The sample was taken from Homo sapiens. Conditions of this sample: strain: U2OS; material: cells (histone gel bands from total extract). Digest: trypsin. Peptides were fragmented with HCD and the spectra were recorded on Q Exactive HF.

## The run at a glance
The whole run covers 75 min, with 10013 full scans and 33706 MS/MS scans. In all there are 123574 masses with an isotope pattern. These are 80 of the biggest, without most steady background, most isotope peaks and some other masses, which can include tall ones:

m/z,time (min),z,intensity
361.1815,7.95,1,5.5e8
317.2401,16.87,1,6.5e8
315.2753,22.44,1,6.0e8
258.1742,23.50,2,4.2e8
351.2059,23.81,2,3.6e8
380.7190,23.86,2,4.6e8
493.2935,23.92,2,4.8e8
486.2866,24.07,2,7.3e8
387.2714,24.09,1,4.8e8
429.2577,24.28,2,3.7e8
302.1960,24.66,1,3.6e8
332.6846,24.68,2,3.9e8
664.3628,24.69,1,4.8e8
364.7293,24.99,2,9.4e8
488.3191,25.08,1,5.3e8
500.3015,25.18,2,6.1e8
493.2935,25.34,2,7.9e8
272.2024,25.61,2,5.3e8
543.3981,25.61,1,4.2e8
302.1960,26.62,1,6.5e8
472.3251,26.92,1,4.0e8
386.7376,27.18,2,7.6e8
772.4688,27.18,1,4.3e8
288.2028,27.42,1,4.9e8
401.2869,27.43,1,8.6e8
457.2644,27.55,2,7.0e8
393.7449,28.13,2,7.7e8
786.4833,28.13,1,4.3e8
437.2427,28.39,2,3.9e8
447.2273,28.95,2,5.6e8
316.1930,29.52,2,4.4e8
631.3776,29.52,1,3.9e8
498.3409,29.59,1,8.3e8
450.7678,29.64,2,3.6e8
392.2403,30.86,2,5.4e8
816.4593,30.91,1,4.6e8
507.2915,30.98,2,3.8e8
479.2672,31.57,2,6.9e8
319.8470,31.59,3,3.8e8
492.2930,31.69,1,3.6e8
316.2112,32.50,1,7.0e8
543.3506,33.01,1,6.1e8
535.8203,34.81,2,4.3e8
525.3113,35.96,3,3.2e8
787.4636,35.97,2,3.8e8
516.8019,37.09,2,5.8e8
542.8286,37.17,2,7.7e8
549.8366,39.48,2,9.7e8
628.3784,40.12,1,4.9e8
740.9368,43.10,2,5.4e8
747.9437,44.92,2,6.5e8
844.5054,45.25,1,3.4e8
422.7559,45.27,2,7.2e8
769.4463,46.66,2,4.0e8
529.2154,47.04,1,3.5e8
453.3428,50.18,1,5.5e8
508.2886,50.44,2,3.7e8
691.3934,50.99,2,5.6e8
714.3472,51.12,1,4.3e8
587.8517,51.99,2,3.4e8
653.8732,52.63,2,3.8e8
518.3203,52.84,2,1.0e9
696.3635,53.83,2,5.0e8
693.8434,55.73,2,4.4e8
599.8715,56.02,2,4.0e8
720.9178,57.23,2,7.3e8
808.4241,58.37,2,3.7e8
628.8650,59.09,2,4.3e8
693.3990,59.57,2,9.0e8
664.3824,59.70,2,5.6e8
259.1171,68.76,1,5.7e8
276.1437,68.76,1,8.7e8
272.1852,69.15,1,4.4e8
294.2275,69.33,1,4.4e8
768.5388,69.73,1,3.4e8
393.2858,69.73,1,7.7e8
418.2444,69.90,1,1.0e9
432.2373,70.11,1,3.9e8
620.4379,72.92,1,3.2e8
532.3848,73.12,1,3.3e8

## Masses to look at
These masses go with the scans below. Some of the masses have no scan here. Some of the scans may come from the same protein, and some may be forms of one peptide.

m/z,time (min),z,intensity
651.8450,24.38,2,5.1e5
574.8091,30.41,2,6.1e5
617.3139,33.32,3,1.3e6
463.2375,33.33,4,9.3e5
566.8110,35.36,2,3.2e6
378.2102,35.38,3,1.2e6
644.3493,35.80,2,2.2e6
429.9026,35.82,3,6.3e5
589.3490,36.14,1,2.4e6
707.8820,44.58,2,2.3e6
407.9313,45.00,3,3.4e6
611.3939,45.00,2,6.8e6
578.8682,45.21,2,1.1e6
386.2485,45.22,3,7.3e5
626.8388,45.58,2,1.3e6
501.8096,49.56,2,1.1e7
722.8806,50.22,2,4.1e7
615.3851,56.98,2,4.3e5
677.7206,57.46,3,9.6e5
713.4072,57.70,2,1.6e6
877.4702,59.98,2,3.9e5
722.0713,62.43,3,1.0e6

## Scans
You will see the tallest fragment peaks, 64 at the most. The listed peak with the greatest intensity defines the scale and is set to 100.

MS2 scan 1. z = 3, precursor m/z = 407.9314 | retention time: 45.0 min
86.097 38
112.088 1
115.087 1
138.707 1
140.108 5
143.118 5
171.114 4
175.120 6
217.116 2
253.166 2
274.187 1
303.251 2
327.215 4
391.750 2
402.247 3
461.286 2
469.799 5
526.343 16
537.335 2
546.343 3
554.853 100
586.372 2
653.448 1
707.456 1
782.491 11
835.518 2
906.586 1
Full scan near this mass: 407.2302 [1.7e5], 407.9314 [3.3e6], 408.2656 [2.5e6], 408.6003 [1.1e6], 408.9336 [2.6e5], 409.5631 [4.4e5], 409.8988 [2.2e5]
Call: LGLRPVK(+56.03)QVR (probable)
Ion assignments:
86.097 → immonium L/I
112.088 → immonium R-NH3
143.118 → a2
171.114 → b2
175.120 → y1
274.187 → y2
327.215 → internal-GLR
391.750 → y6^2
402.247 → y3
461.286 → y7-NH3^2
469.799 → y7^2
526.343 → y8^2
546.343 → y9-NH3^2
554.853 → y9^2
586.372 → y4
782.491 → y6

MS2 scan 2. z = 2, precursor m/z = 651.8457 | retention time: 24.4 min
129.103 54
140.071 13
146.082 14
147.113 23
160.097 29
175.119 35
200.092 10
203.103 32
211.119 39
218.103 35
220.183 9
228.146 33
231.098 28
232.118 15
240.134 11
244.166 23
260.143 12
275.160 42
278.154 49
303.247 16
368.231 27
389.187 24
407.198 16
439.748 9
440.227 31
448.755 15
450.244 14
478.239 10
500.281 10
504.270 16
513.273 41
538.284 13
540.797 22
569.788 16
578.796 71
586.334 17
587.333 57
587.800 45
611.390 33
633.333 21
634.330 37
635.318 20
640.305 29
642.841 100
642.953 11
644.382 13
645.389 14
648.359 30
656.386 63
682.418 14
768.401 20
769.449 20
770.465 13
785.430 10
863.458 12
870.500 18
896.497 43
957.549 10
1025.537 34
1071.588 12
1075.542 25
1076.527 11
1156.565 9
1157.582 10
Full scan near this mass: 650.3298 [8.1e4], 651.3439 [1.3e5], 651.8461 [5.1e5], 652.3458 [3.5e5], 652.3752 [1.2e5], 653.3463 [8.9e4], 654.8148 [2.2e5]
Call: ARPDAEKKEMK (secure)
Ion assignments:
129.103 → y1-H2O
147.113 → y1
211.119 → b2-NH3
228.146 → b2
260.143 → y2-H2O
278.154 → y2
389.187 → y3-H2O
407.198 → y3
439.748 → b8-H2O^2
440.227 → b4
448.755 → b8^2
504.270 → b9-H2O^2
513.273 → b9^2
538.284 → y9^2
569.788 → b10-H2O^2
578.796 → b10^2
640.305 → b6
642.841 → precursor-H2O^2
768.401 → b7
863.458 → y7
896.497 → b8
1025.537 → b9
1075.542 → y9
1156.565 → b10

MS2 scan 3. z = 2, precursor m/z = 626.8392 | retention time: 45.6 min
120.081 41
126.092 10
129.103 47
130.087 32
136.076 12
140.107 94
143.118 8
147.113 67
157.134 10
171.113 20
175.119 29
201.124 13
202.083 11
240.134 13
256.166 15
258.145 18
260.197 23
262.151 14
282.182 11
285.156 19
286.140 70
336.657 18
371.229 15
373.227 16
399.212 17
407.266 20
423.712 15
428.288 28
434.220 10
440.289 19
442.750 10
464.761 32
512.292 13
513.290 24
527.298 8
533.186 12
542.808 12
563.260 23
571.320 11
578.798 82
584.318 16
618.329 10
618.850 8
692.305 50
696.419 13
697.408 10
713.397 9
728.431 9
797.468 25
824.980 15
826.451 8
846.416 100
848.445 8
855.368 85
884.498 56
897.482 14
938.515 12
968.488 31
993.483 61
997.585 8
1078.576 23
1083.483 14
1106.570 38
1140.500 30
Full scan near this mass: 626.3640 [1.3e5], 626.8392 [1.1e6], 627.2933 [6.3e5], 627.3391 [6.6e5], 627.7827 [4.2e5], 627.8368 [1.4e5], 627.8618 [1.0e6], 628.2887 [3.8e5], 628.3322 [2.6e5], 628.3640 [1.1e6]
Call: MRAK(+56.03)TSDFLK (outside chance)
Ion assignments:
120.081 → immonium F
129.103 → y1-H2O
130.087 → y1-NH3
147.113 → y1
260.197 → y2
407.266 → y3
423.712 → b7^2
618.329 → precursor-NH3^2
846.416 → b7
993.483 → b8
1078.576 → a9
1106.570 → b9

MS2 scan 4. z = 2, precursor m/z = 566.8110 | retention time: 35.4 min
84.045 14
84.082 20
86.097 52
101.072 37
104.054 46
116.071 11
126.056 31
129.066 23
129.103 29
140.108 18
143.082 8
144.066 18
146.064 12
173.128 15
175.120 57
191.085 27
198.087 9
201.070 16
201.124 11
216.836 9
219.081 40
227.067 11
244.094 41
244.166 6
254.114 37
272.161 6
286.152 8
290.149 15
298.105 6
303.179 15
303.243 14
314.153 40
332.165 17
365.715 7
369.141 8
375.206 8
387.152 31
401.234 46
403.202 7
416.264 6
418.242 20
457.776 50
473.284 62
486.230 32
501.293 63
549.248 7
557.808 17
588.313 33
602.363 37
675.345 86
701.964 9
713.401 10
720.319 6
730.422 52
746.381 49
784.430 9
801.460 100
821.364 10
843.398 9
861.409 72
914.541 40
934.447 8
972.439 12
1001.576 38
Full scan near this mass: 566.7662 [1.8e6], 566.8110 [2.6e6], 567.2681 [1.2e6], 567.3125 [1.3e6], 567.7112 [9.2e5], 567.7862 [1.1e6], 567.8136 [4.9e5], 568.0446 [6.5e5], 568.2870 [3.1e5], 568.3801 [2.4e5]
Call: MSLAQK(+56.03)KDR (probable)
Ion assignments:
84.045 → immonium Q-NH3
84.082 → immonium K-NH3
86.097 → immonium L/I
101.072 → immonium Q
104.054 → immonium M
173.128 → internal-SL-CO
175.120 → y1
191.085 → a2
201.070 → b2-H2O
201.124 → internal-SL
219.081 → b2
272.161 → internal-SLA
290.149 → y2
314.153 → b3-H2O
332.165 → b3
365.715 → y5^2
375.206 → a4
401.234 → y6^2
403.202 → b4
418.242 → y3
457.776 → y7^2
501.293 → y8^2
557.808 → precursor-H2O^2
602.363 → y4
713.401 → y5-NH3
730.422 → y5
784.430 → y6-NH3
801.460 → y6
914.541 → y7
1001.576 → y8

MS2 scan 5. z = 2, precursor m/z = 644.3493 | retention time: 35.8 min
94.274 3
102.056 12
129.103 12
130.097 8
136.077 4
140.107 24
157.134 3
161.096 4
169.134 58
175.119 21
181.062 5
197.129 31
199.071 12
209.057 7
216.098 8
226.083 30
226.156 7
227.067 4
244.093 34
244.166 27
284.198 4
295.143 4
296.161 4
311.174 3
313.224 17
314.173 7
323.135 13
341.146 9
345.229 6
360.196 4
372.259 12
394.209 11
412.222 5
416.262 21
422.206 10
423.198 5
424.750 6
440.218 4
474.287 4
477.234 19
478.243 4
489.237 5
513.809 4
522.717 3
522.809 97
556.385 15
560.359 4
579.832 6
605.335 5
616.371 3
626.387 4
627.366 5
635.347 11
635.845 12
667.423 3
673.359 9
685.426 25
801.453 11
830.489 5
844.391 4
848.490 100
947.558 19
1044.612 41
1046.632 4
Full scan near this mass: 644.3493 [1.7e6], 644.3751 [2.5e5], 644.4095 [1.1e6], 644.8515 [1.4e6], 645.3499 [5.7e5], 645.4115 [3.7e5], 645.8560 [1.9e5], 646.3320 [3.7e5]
Call: ENPVYEK(+56.03)KPK (probable)
Ion assignments:
102.056 → a1
129.103 → y1-H2O
136.077 → immonium Y
169.134 → internal-PV-CO
197.129 → internal-PV
216.098 → a2
226.083 → b2-H2O
226.156 → y2-H2O
227.067 → b2-NH3
244.093 → b2
244.166 → y2
296.161 → internal-EK(+56.03)-H2O
311.174 → internal-NPV
313.224 → internal-K(+56.03)K
314.173 → internal-EK(+56.03)
323.135 → b3-H2O
341.146 → b3
360.196 → internal-PVY
372.259 → y3
412.222 → a4
422.206 → b4-H2O
424.750 → y6^2
440.218 → b4
474.287 → y7^2
477.234 → internal-YEK(+56.03)
489.237 → internal-PVYE
513.809 → y8-H2O^2
522.809 → y8^2
556.385 → y4
579.832 → y9^2
605.335 → internal-YEK(+56.03)K
635.347 → precursor-H2O^2
635.845 → precursor-NH3^2
673.359 → internal-PVYEK(+56.03)
685.426 → y5
801.453 → internal-PVYEK(+56.03)K
848.490 → y6
947.558 → y7
1044.612 → y8

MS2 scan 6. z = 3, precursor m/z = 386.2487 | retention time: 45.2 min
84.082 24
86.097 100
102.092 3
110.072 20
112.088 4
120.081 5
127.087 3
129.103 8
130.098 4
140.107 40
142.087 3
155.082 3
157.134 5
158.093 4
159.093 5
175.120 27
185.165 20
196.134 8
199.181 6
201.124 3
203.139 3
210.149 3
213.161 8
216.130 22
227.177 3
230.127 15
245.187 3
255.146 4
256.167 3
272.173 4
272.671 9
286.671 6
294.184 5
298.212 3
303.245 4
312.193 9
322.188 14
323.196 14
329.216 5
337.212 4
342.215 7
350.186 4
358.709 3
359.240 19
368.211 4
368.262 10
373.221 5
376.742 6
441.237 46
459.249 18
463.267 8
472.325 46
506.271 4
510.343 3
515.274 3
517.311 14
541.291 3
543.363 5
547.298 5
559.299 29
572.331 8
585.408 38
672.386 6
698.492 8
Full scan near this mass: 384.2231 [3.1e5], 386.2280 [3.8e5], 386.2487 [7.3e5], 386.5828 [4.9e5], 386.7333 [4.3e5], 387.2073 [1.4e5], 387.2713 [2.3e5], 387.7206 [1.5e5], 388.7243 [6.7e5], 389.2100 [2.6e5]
Call: HK(+56.03)HLLIK(+56.03)R (probable)
Ion assignments:
86.097 → immonium L/I
110.072 → immonium H
112.088 → immonium R-NH3
158.093 → y1-NH3
175.120 → y1
199.181 → internal-LL-CO
227.177 → internal-LL
230.127 → b3^2
286.671 → b4^2
298.212 → internal-IK(+56.03)
322.188 → b2
342.215 → y2-NH3
359.240 → y2
441.237 → b3-H2O
459.249 → b3
472.325 → y3
510.343 → y7^2
572.331 → b4
585.408 → y4
698.492 → y5

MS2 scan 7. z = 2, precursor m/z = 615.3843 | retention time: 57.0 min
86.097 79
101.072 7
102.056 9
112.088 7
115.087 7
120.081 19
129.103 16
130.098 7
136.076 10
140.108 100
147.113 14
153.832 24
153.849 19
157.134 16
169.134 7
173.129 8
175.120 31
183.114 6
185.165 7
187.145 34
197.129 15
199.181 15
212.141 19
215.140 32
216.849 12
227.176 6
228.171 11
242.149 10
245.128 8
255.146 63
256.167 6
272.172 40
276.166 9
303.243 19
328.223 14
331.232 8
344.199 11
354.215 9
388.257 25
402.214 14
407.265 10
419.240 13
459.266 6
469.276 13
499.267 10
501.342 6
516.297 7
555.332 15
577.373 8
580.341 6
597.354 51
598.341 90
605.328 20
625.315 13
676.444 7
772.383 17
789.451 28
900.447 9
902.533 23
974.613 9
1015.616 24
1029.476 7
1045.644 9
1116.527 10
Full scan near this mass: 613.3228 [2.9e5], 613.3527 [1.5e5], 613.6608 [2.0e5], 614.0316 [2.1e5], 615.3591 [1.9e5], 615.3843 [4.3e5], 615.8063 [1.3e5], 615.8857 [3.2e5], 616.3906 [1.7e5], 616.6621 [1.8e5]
Call: K(+56.03)ANK(+56.03)VGIFIK (favoured)
Ion assignments:
86.097 → immonium L/I
120.081 → immonium F
129.103 → y1-H2O
147.113 → y1
157.134 → a1
228.171 → a2
256.167 → b2
407.265 → y3
577.373 → y5
676.444 → y6
974.613 → y8
1045.644 → y9

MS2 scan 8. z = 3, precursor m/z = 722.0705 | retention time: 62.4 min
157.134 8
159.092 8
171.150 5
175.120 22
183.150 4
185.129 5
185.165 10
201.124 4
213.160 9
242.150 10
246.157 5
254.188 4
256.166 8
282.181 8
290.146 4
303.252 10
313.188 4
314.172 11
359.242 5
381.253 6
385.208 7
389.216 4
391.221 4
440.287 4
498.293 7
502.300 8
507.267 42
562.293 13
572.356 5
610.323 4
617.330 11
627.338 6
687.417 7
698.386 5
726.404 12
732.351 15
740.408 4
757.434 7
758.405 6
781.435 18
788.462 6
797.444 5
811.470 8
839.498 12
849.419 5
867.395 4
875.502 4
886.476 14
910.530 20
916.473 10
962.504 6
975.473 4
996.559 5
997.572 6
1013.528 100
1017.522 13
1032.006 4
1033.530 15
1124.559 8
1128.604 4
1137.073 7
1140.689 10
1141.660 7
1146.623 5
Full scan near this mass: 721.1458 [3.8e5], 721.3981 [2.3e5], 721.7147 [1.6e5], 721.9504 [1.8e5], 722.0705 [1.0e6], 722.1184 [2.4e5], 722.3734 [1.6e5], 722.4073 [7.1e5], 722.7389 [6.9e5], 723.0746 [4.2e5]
Call: VLEAK(+56.03)ELALQPK(+56.03)DDIVDR (probable)
Ion assignments:
157.134 → internal-LA-CO
175.120 → y1
185.129 → internal-LA
185.165 → a2
213.160 → b2
242.150 → internal-LQ
254.188 → internal-PK(+56.03)-CO
256.166 → internal-AK(+56.03)
282.181 → internal-PK(+56.03)
290.146 → y2
313.188 → internal-ALQ
314.172 → internal-K(+56.03)E
385.208 → internal-EAK(+56.03)
389.216 → y3
498.293 → internal-LEAK(+56.03)
502.300 → y4
507.267 → y8^2
562.293 → y9-H2O^2
617.330 → y5
726.404 → b6
732.351 → y6
839.498 → b7
910.530 → b8
916.473 → y7
1013.528 → y8
1124.559 → y9-NH3

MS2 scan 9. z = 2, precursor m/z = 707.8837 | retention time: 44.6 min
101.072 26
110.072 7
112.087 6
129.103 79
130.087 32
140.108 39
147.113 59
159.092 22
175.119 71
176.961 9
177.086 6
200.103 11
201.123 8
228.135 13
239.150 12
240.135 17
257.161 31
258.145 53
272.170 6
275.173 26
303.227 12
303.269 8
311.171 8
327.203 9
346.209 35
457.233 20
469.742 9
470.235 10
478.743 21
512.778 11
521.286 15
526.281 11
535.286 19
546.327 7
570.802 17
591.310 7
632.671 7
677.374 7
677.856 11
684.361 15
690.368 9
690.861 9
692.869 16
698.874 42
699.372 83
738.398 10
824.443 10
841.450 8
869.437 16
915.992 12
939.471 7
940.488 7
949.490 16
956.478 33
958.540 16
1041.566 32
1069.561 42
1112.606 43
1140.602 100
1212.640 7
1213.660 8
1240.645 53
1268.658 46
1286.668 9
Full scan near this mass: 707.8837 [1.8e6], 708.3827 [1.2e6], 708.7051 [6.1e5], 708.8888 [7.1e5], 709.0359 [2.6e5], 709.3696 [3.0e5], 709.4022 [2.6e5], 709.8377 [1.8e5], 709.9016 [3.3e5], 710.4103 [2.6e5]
Call: WNRPK(+56.03)MSLAQK (probable)
Ion assignments:
101.072 → immonium Q
112.087 → immonium R-NH3
129.103 → y1-H2O
130.087 → y1-NH3
147.113 → y1
159.092 → immonium W
200.103 → internal-AQ
201.123 → internal-SL
257.161 → y2-H2O
258.145 → y2-NH3
275.173 → y2
346.209 → y3
457.233 → b3
469.742 → b7-H2O^2
470.235 → b7-NH3^2
478.743 → b7^2
526.281 → b8-H2O^2
535.286 → b8^2
546.327 → y5
570.802 → b9^2
677.374 → y6
698.874 → precursor-H2O^2
699.372 → precursor-NH3^2
738.398 → b5
841.450 → a6
869.437 → b6
956.478 → b7
958.540 → y8
1041.566 → a8
1069.561 → b8
1112.606 → a9
1140.602 → b9
1268.658 → b10

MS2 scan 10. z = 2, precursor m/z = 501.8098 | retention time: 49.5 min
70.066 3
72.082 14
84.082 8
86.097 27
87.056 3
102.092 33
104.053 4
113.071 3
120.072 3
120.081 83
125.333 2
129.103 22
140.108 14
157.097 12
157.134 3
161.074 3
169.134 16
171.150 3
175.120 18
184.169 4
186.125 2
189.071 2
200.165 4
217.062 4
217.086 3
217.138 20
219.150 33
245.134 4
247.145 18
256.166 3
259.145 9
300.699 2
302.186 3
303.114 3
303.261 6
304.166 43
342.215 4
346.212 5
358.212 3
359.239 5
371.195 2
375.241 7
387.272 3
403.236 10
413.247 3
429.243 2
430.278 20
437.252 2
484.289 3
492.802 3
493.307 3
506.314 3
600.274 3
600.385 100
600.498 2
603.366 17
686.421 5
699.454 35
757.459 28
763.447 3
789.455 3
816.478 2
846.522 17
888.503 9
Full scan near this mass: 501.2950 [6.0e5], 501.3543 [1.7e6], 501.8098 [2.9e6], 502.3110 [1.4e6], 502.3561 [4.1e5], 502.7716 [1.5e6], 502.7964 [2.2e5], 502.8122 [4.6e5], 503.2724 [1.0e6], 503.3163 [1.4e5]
Call: GVFVVAAK(+56.03)R (probable)
Ion assignments:
72.082 → immonium V
120.081 → immonium F
129.103 → a2
157.097 → b2
175.120 → y1
219.150 → internal-VF-CO
247.145 → internal-VF
256.166 → internal-AK(+56.03)
300.699 → y5^2
304.166 → b3
342.215 → y2-NH3
346.212 → internal-VFV
359.239 → y2
375.241 → a4
403.236 → b4
430.278 → y3
484.289 → b5-H2O
492.802 → precursor-H2O^2
493.307 → precursor-H2O^2 iso1
600.385 → y5
699.454 → y6
846.522 → y7

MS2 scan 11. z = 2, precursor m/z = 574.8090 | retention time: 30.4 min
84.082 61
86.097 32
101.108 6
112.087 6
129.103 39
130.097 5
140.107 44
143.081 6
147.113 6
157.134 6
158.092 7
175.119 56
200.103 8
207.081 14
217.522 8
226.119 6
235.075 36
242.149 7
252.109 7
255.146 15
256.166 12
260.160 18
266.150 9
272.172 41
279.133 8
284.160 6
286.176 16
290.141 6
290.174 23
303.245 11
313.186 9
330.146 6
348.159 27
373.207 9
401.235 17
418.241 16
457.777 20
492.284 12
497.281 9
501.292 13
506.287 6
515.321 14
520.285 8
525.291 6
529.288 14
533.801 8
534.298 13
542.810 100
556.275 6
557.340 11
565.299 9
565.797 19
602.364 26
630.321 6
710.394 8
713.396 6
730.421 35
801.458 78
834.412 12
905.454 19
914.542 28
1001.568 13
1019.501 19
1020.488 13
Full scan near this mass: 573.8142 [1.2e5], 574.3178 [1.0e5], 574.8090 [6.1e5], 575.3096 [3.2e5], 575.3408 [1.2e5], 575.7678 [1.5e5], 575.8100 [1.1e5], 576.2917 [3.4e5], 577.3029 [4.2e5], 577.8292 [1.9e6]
Against scan 4, this peptide measures about 16.00 Da heavier. Shared peaks include scan 4's y4, y5, y6, y6^2, y7, y7^2, y8 and y8^2. Moved by the same mass: scan 4's b2 to 235.075, b3 to 348.159.
Call: M(+15.99)SLAQK(+56.03)KDR (probable)
Ion assignments:
84.082 → immonium K-NH3
86.097 → immonium L/I
101.108 → immonium K
112.087 → immonium R-NH3
158.092 → y1-NH3
175.119 → y1
200.103 → internal-AQ
207.081 → a2
235.075 → b2
284.160 → b3-CH4SO
313.186 → internal-QK(+56.03)
330.146 → b3-H2O
348.159 → b3
401.235 → y6^2
418.241 → y3
457.777 → y7^2
492.284 → y8-H2O^2
501.292 → y8^2
542.810 → precursor-CH4SO^2
602.364 → y4
713.396 → y5-NH3
730.421 → y5
801.458 → y6
914.542 → y7
1001.568 → y8

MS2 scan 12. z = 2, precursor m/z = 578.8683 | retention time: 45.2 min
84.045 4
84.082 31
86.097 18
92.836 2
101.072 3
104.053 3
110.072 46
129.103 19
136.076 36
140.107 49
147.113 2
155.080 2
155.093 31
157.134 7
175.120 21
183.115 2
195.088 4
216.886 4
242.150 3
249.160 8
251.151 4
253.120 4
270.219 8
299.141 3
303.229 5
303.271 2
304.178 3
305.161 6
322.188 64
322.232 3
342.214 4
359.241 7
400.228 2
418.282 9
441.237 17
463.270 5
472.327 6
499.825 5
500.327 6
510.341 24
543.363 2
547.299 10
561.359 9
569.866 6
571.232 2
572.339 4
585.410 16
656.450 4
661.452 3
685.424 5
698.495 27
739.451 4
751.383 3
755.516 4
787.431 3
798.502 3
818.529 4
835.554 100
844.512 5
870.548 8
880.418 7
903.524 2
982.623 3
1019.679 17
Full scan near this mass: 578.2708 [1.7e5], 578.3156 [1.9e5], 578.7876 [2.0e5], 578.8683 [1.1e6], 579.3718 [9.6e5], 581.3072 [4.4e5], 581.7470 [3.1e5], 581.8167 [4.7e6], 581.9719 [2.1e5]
Same neutral mass as scan 6, at another charge and at about the same time. The peaks in common include that scan's b2, y1, y2, y3, y4, y5 and y7^2.
Call: HK(+56.03)HLLIK(+56.03)R (probable)
Ion assignments:
86.097 → immonium L/I
110.072 → immonium H
175.120 → y1
251.151 → internal-HL
304.178 → b2-H2O
305.161 → b2-NH3
322.188 → b2
342.214 → y2-NH3
359.241 → y2
418.282 → y6^2
441.237 → b3-H2O
472.327 → y3
510.341 → y7^2
569.866 → precursor-H2O^2
585.410 → y4
698.495 → y5
798.502 → b6
818.529 → y6-NH3
835.554 → y6
982.623 → b7
1019.679 → y7

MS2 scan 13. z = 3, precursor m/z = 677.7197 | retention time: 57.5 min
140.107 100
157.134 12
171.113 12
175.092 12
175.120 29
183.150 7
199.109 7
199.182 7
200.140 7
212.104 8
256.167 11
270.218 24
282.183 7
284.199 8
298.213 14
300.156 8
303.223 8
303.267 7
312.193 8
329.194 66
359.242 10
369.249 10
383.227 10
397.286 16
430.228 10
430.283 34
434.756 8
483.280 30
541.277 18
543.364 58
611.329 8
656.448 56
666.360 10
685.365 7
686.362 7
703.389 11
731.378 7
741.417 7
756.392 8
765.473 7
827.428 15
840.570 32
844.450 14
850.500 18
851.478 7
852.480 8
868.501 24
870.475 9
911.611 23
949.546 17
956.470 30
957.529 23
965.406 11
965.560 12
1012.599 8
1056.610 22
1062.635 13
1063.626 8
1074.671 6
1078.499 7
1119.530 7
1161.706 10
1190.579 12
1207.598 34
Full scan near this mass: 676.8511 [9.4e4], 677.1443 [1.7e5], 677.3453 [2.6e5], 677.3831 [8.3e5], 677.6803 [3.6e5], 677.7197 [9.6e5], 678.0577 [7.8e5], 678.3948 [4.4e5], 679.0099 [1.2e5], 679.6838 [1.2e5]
Call: ILSAENIPNLPPGGGLAGK(+56.03)R isolated at M+1 (uncertain)
Ion assignments:
175.120 → y1
199.182 → a2
359.242 → y2
434.756 → y9^2
483.280 → y10^2
741.417 → b7
851.478 → y9-NH3
852.480 → y9-NH3 iso1
868.501 → y9
965.560 → y10

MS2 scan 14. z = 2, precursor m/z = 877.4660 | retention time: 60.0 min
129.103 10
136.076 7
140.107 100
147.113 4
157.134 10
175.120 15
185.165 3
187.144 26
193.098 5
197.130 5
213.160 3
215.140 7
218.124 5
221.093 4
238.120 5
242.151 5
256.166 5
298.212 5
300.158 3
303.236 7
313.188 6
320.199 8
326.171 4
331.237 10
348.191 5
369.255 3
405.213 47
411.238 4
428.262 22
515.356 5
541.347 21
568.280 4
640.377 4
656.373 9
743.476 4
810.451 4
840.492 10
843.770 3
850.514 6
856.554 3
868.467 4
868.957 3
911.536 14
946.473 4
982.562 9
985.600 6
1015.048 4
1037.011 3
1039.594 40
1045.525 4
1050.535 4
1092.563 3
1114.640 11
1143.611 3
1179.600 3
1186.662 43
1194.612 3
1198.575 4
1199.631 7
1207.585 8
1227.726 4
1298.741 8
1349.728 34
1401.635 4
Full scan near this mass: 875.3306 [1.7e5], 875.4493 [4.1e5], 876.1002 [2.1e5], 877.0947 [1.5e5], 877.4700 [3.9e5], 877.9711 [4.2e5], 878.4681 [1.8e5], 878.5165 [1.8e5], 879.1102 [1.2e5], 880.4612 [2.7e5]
Call: GYK(+56.03)YFGAAK(+56.03)DLPGVR (probable)
Ion assignments:
136.076 → immonium Y
175.120 → y1
193.098 → a2
221.093 → b2
256.166 → internal-AK(+56.03)
300.158 → internal-K(+56.03)D
320.199 → internal-YK(+56.03)-CO
326.171 → internal-DLP
348.191 → internal-YK(+56.03)
405.213 → b3
411.238 → y4-NH3
428.262 → y4
541.347 → y5
568.280 → b4
656.373 → y6
840.492 → y7
868.467 → precursor-H2O^2
868.957 → precursor-NH3^2
911.536 → y8
982.562 → y9
1039.594 → y10
1186.662 → y11
1349.728 → y12

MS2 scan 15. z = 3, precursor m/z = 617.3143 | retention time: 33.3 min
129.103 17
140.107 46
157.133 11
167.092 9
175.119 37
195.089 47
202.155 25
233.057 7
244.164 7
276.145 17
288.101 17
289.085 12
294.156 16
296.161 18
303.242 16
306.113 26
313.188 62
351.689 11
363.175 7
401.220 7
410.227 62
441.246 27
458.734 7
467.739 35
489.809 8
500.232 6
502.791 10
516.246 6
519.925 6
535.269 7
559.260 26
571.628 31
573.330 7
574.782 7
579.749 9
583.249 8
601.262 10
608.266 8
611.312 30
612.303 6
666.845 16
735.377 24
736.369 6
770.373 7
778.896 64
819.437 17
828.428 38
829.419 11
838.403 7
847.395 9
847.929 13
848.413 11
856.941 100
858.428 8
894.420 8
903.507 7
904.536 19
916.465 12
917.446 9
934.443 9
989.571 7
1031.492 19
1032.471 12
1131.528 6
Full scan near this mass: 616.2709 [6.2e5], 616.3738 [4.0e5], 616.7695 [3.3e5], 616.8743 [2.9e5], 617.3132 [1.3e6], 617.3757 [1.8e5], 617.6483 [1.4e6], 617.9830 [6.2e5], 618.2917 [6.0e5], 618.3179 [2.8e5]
Call: HGVSHK(+56.03)VDDSSGSIGRR (probable)
Ion assignments:
167.092 → a2
175.119 → y1
195.089 → b2
276.145 → b3-H2O
294.156 → b3
351.689 → b6^2
363.175 → b4-H2O
401.220 → b7^2
410.227 → y8^2
458.734 → b8^2
467.739 → y9^2
500.232 → b5-H2O
516.246 → b9^2
571.628 → y16^3
574.782 → y11^2
611.312 → precursor-H2O^3
666.845 → y12^2
735.377 → y13^2
770.373 → y14-NH3^2
778.896 → y14^2
819.437 → y8
828.428 → y15^2
829.419 → b16-H2O^2
838.403 → b16^2
847.929 → y16-H2O^2
848.413 → y16-NH3^2
856.941 → y16^2
916.465 → b8
917.446 → y9-NH3
1031.492 → b9
1032.471 → y10-NH3
1131.528 → y11-NH3

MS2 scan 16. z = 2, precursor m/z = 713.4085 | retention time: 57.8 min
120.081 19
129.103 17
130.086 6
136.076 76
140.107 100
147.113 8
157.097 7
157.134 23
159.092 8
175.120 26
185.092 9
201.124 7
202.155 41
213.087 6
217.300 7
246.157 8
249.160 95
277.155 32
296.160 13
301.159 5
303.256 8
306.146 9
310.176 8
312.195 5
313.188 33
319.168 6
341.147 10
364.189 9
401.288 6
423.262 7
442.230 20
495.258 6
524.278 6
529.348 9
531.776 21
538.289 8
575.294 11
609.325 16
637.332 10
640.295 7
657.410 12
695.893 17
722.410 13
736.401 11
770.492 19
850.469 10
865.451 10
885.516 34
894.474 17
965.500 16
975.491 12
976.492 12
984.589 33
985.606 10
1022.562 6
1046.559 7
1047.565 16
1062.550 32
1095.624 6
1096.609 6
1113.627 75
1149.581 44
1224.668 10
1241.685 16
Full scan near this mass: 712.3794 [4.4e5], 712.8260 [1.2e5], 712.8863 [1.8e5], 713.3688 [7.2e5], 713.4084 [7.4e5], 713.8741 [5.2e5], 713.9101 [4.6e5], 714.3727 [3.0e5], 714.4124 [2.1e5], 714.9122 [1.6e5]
Call: K(+56.03)QEVDLQQLIR (probable)
Ion assignments:
157.134 → a1
175.120 → y1
296.160 → b2-NH3
313.188 → b2
401.288 → y3
442.230 → b3
524.278 → b4-NH3
529.348 → y4
657.410 → y5
770.492 → y6
885.516 → y7
984.589 → y8
1095.624 → y9-H2O
1096.609 → y9-NH3
1113.627 → y9
1224.668 → y10-NH3
1241.685 → y10

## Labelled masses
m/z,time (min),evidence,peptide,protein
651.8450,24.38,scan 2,ARPDAEKKEMK,ARPC2
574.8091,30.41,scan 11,M(+15.99)SLAQK(+56.03)KDR,RPL5
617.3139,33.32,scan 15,HGVSHK(+56.03)VDDSSGSIGRR,GARS1
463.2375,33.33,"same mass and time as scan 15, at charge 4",HGVSHK(+56.03)VDDSSGSIGRR,GARS1
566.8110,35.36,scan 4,MSLAQK(+56.03)KDR,RPL5
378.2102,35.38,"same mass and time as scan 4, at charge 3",MSLAQK(+56.03)KDR,RPL5
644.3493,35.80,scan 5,ENPVYEK(+56.03)KPK,RPL5
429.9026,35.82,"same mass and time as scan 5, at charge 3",ENPVYEK(+56.03)KPK,RPL5
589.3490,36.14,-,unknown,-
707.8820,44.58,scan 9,WNRPK(+56.03)MSLAQK,RPL5
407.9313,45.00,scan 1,LGLRPVK(+56.03)QVR,MRPL53
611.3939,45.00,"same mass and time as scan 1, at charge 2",LGLRPVK(+56.03)QVR,MRPL53
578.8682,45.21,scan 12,HK(+56.03)HLLIK(+56.03)R,DCTN4
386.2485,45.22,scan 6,HK(+56.03)HLLIK(+56.03)R,DCTN4
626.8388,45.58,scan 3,MRAK(+56.03)TSDFLK (only a guess),"ARPC2, if the peptide is right"
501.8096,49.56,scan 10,GVFVVAAK(+56.03)R,ACAA2
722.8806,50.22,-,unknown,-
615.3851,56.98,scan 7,K(+56.03)ANK(+56.03)VGIFIK (uncertain),"DCTN4, if the peptide is right"
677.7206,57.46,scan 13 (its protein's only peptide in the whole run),ILSAENIPNLPPGGGLAGK(+56.03)R isolated at M+1 (only a guess),"PPM1B, if the peptide is right (rests on one peptide)"
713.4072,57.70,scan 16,K(+56.03)QEVDLQQLIR,GSDME
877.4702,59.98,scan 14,GYK(+56.03)YFGAAK(+56.03)DLPGVR,ISY1
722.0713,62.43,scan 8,VLEAK(+56.03)ELALQPK(+56.03)DDIVDR,GARS1

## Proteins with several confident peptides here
- Scans 4, 5, 9 and 11: 3 peptides of Large ribosomal subunit protein uL18 (RPL5, P46777). These scans cover residues 249-258 and 266-279 of its 297 residues.
- Scans 8 and 15: 2 peptides of Glycine--tRNA ligase (GARS1, P41250). These scans cover residues 104-121 and 641-657 of its 739 residues.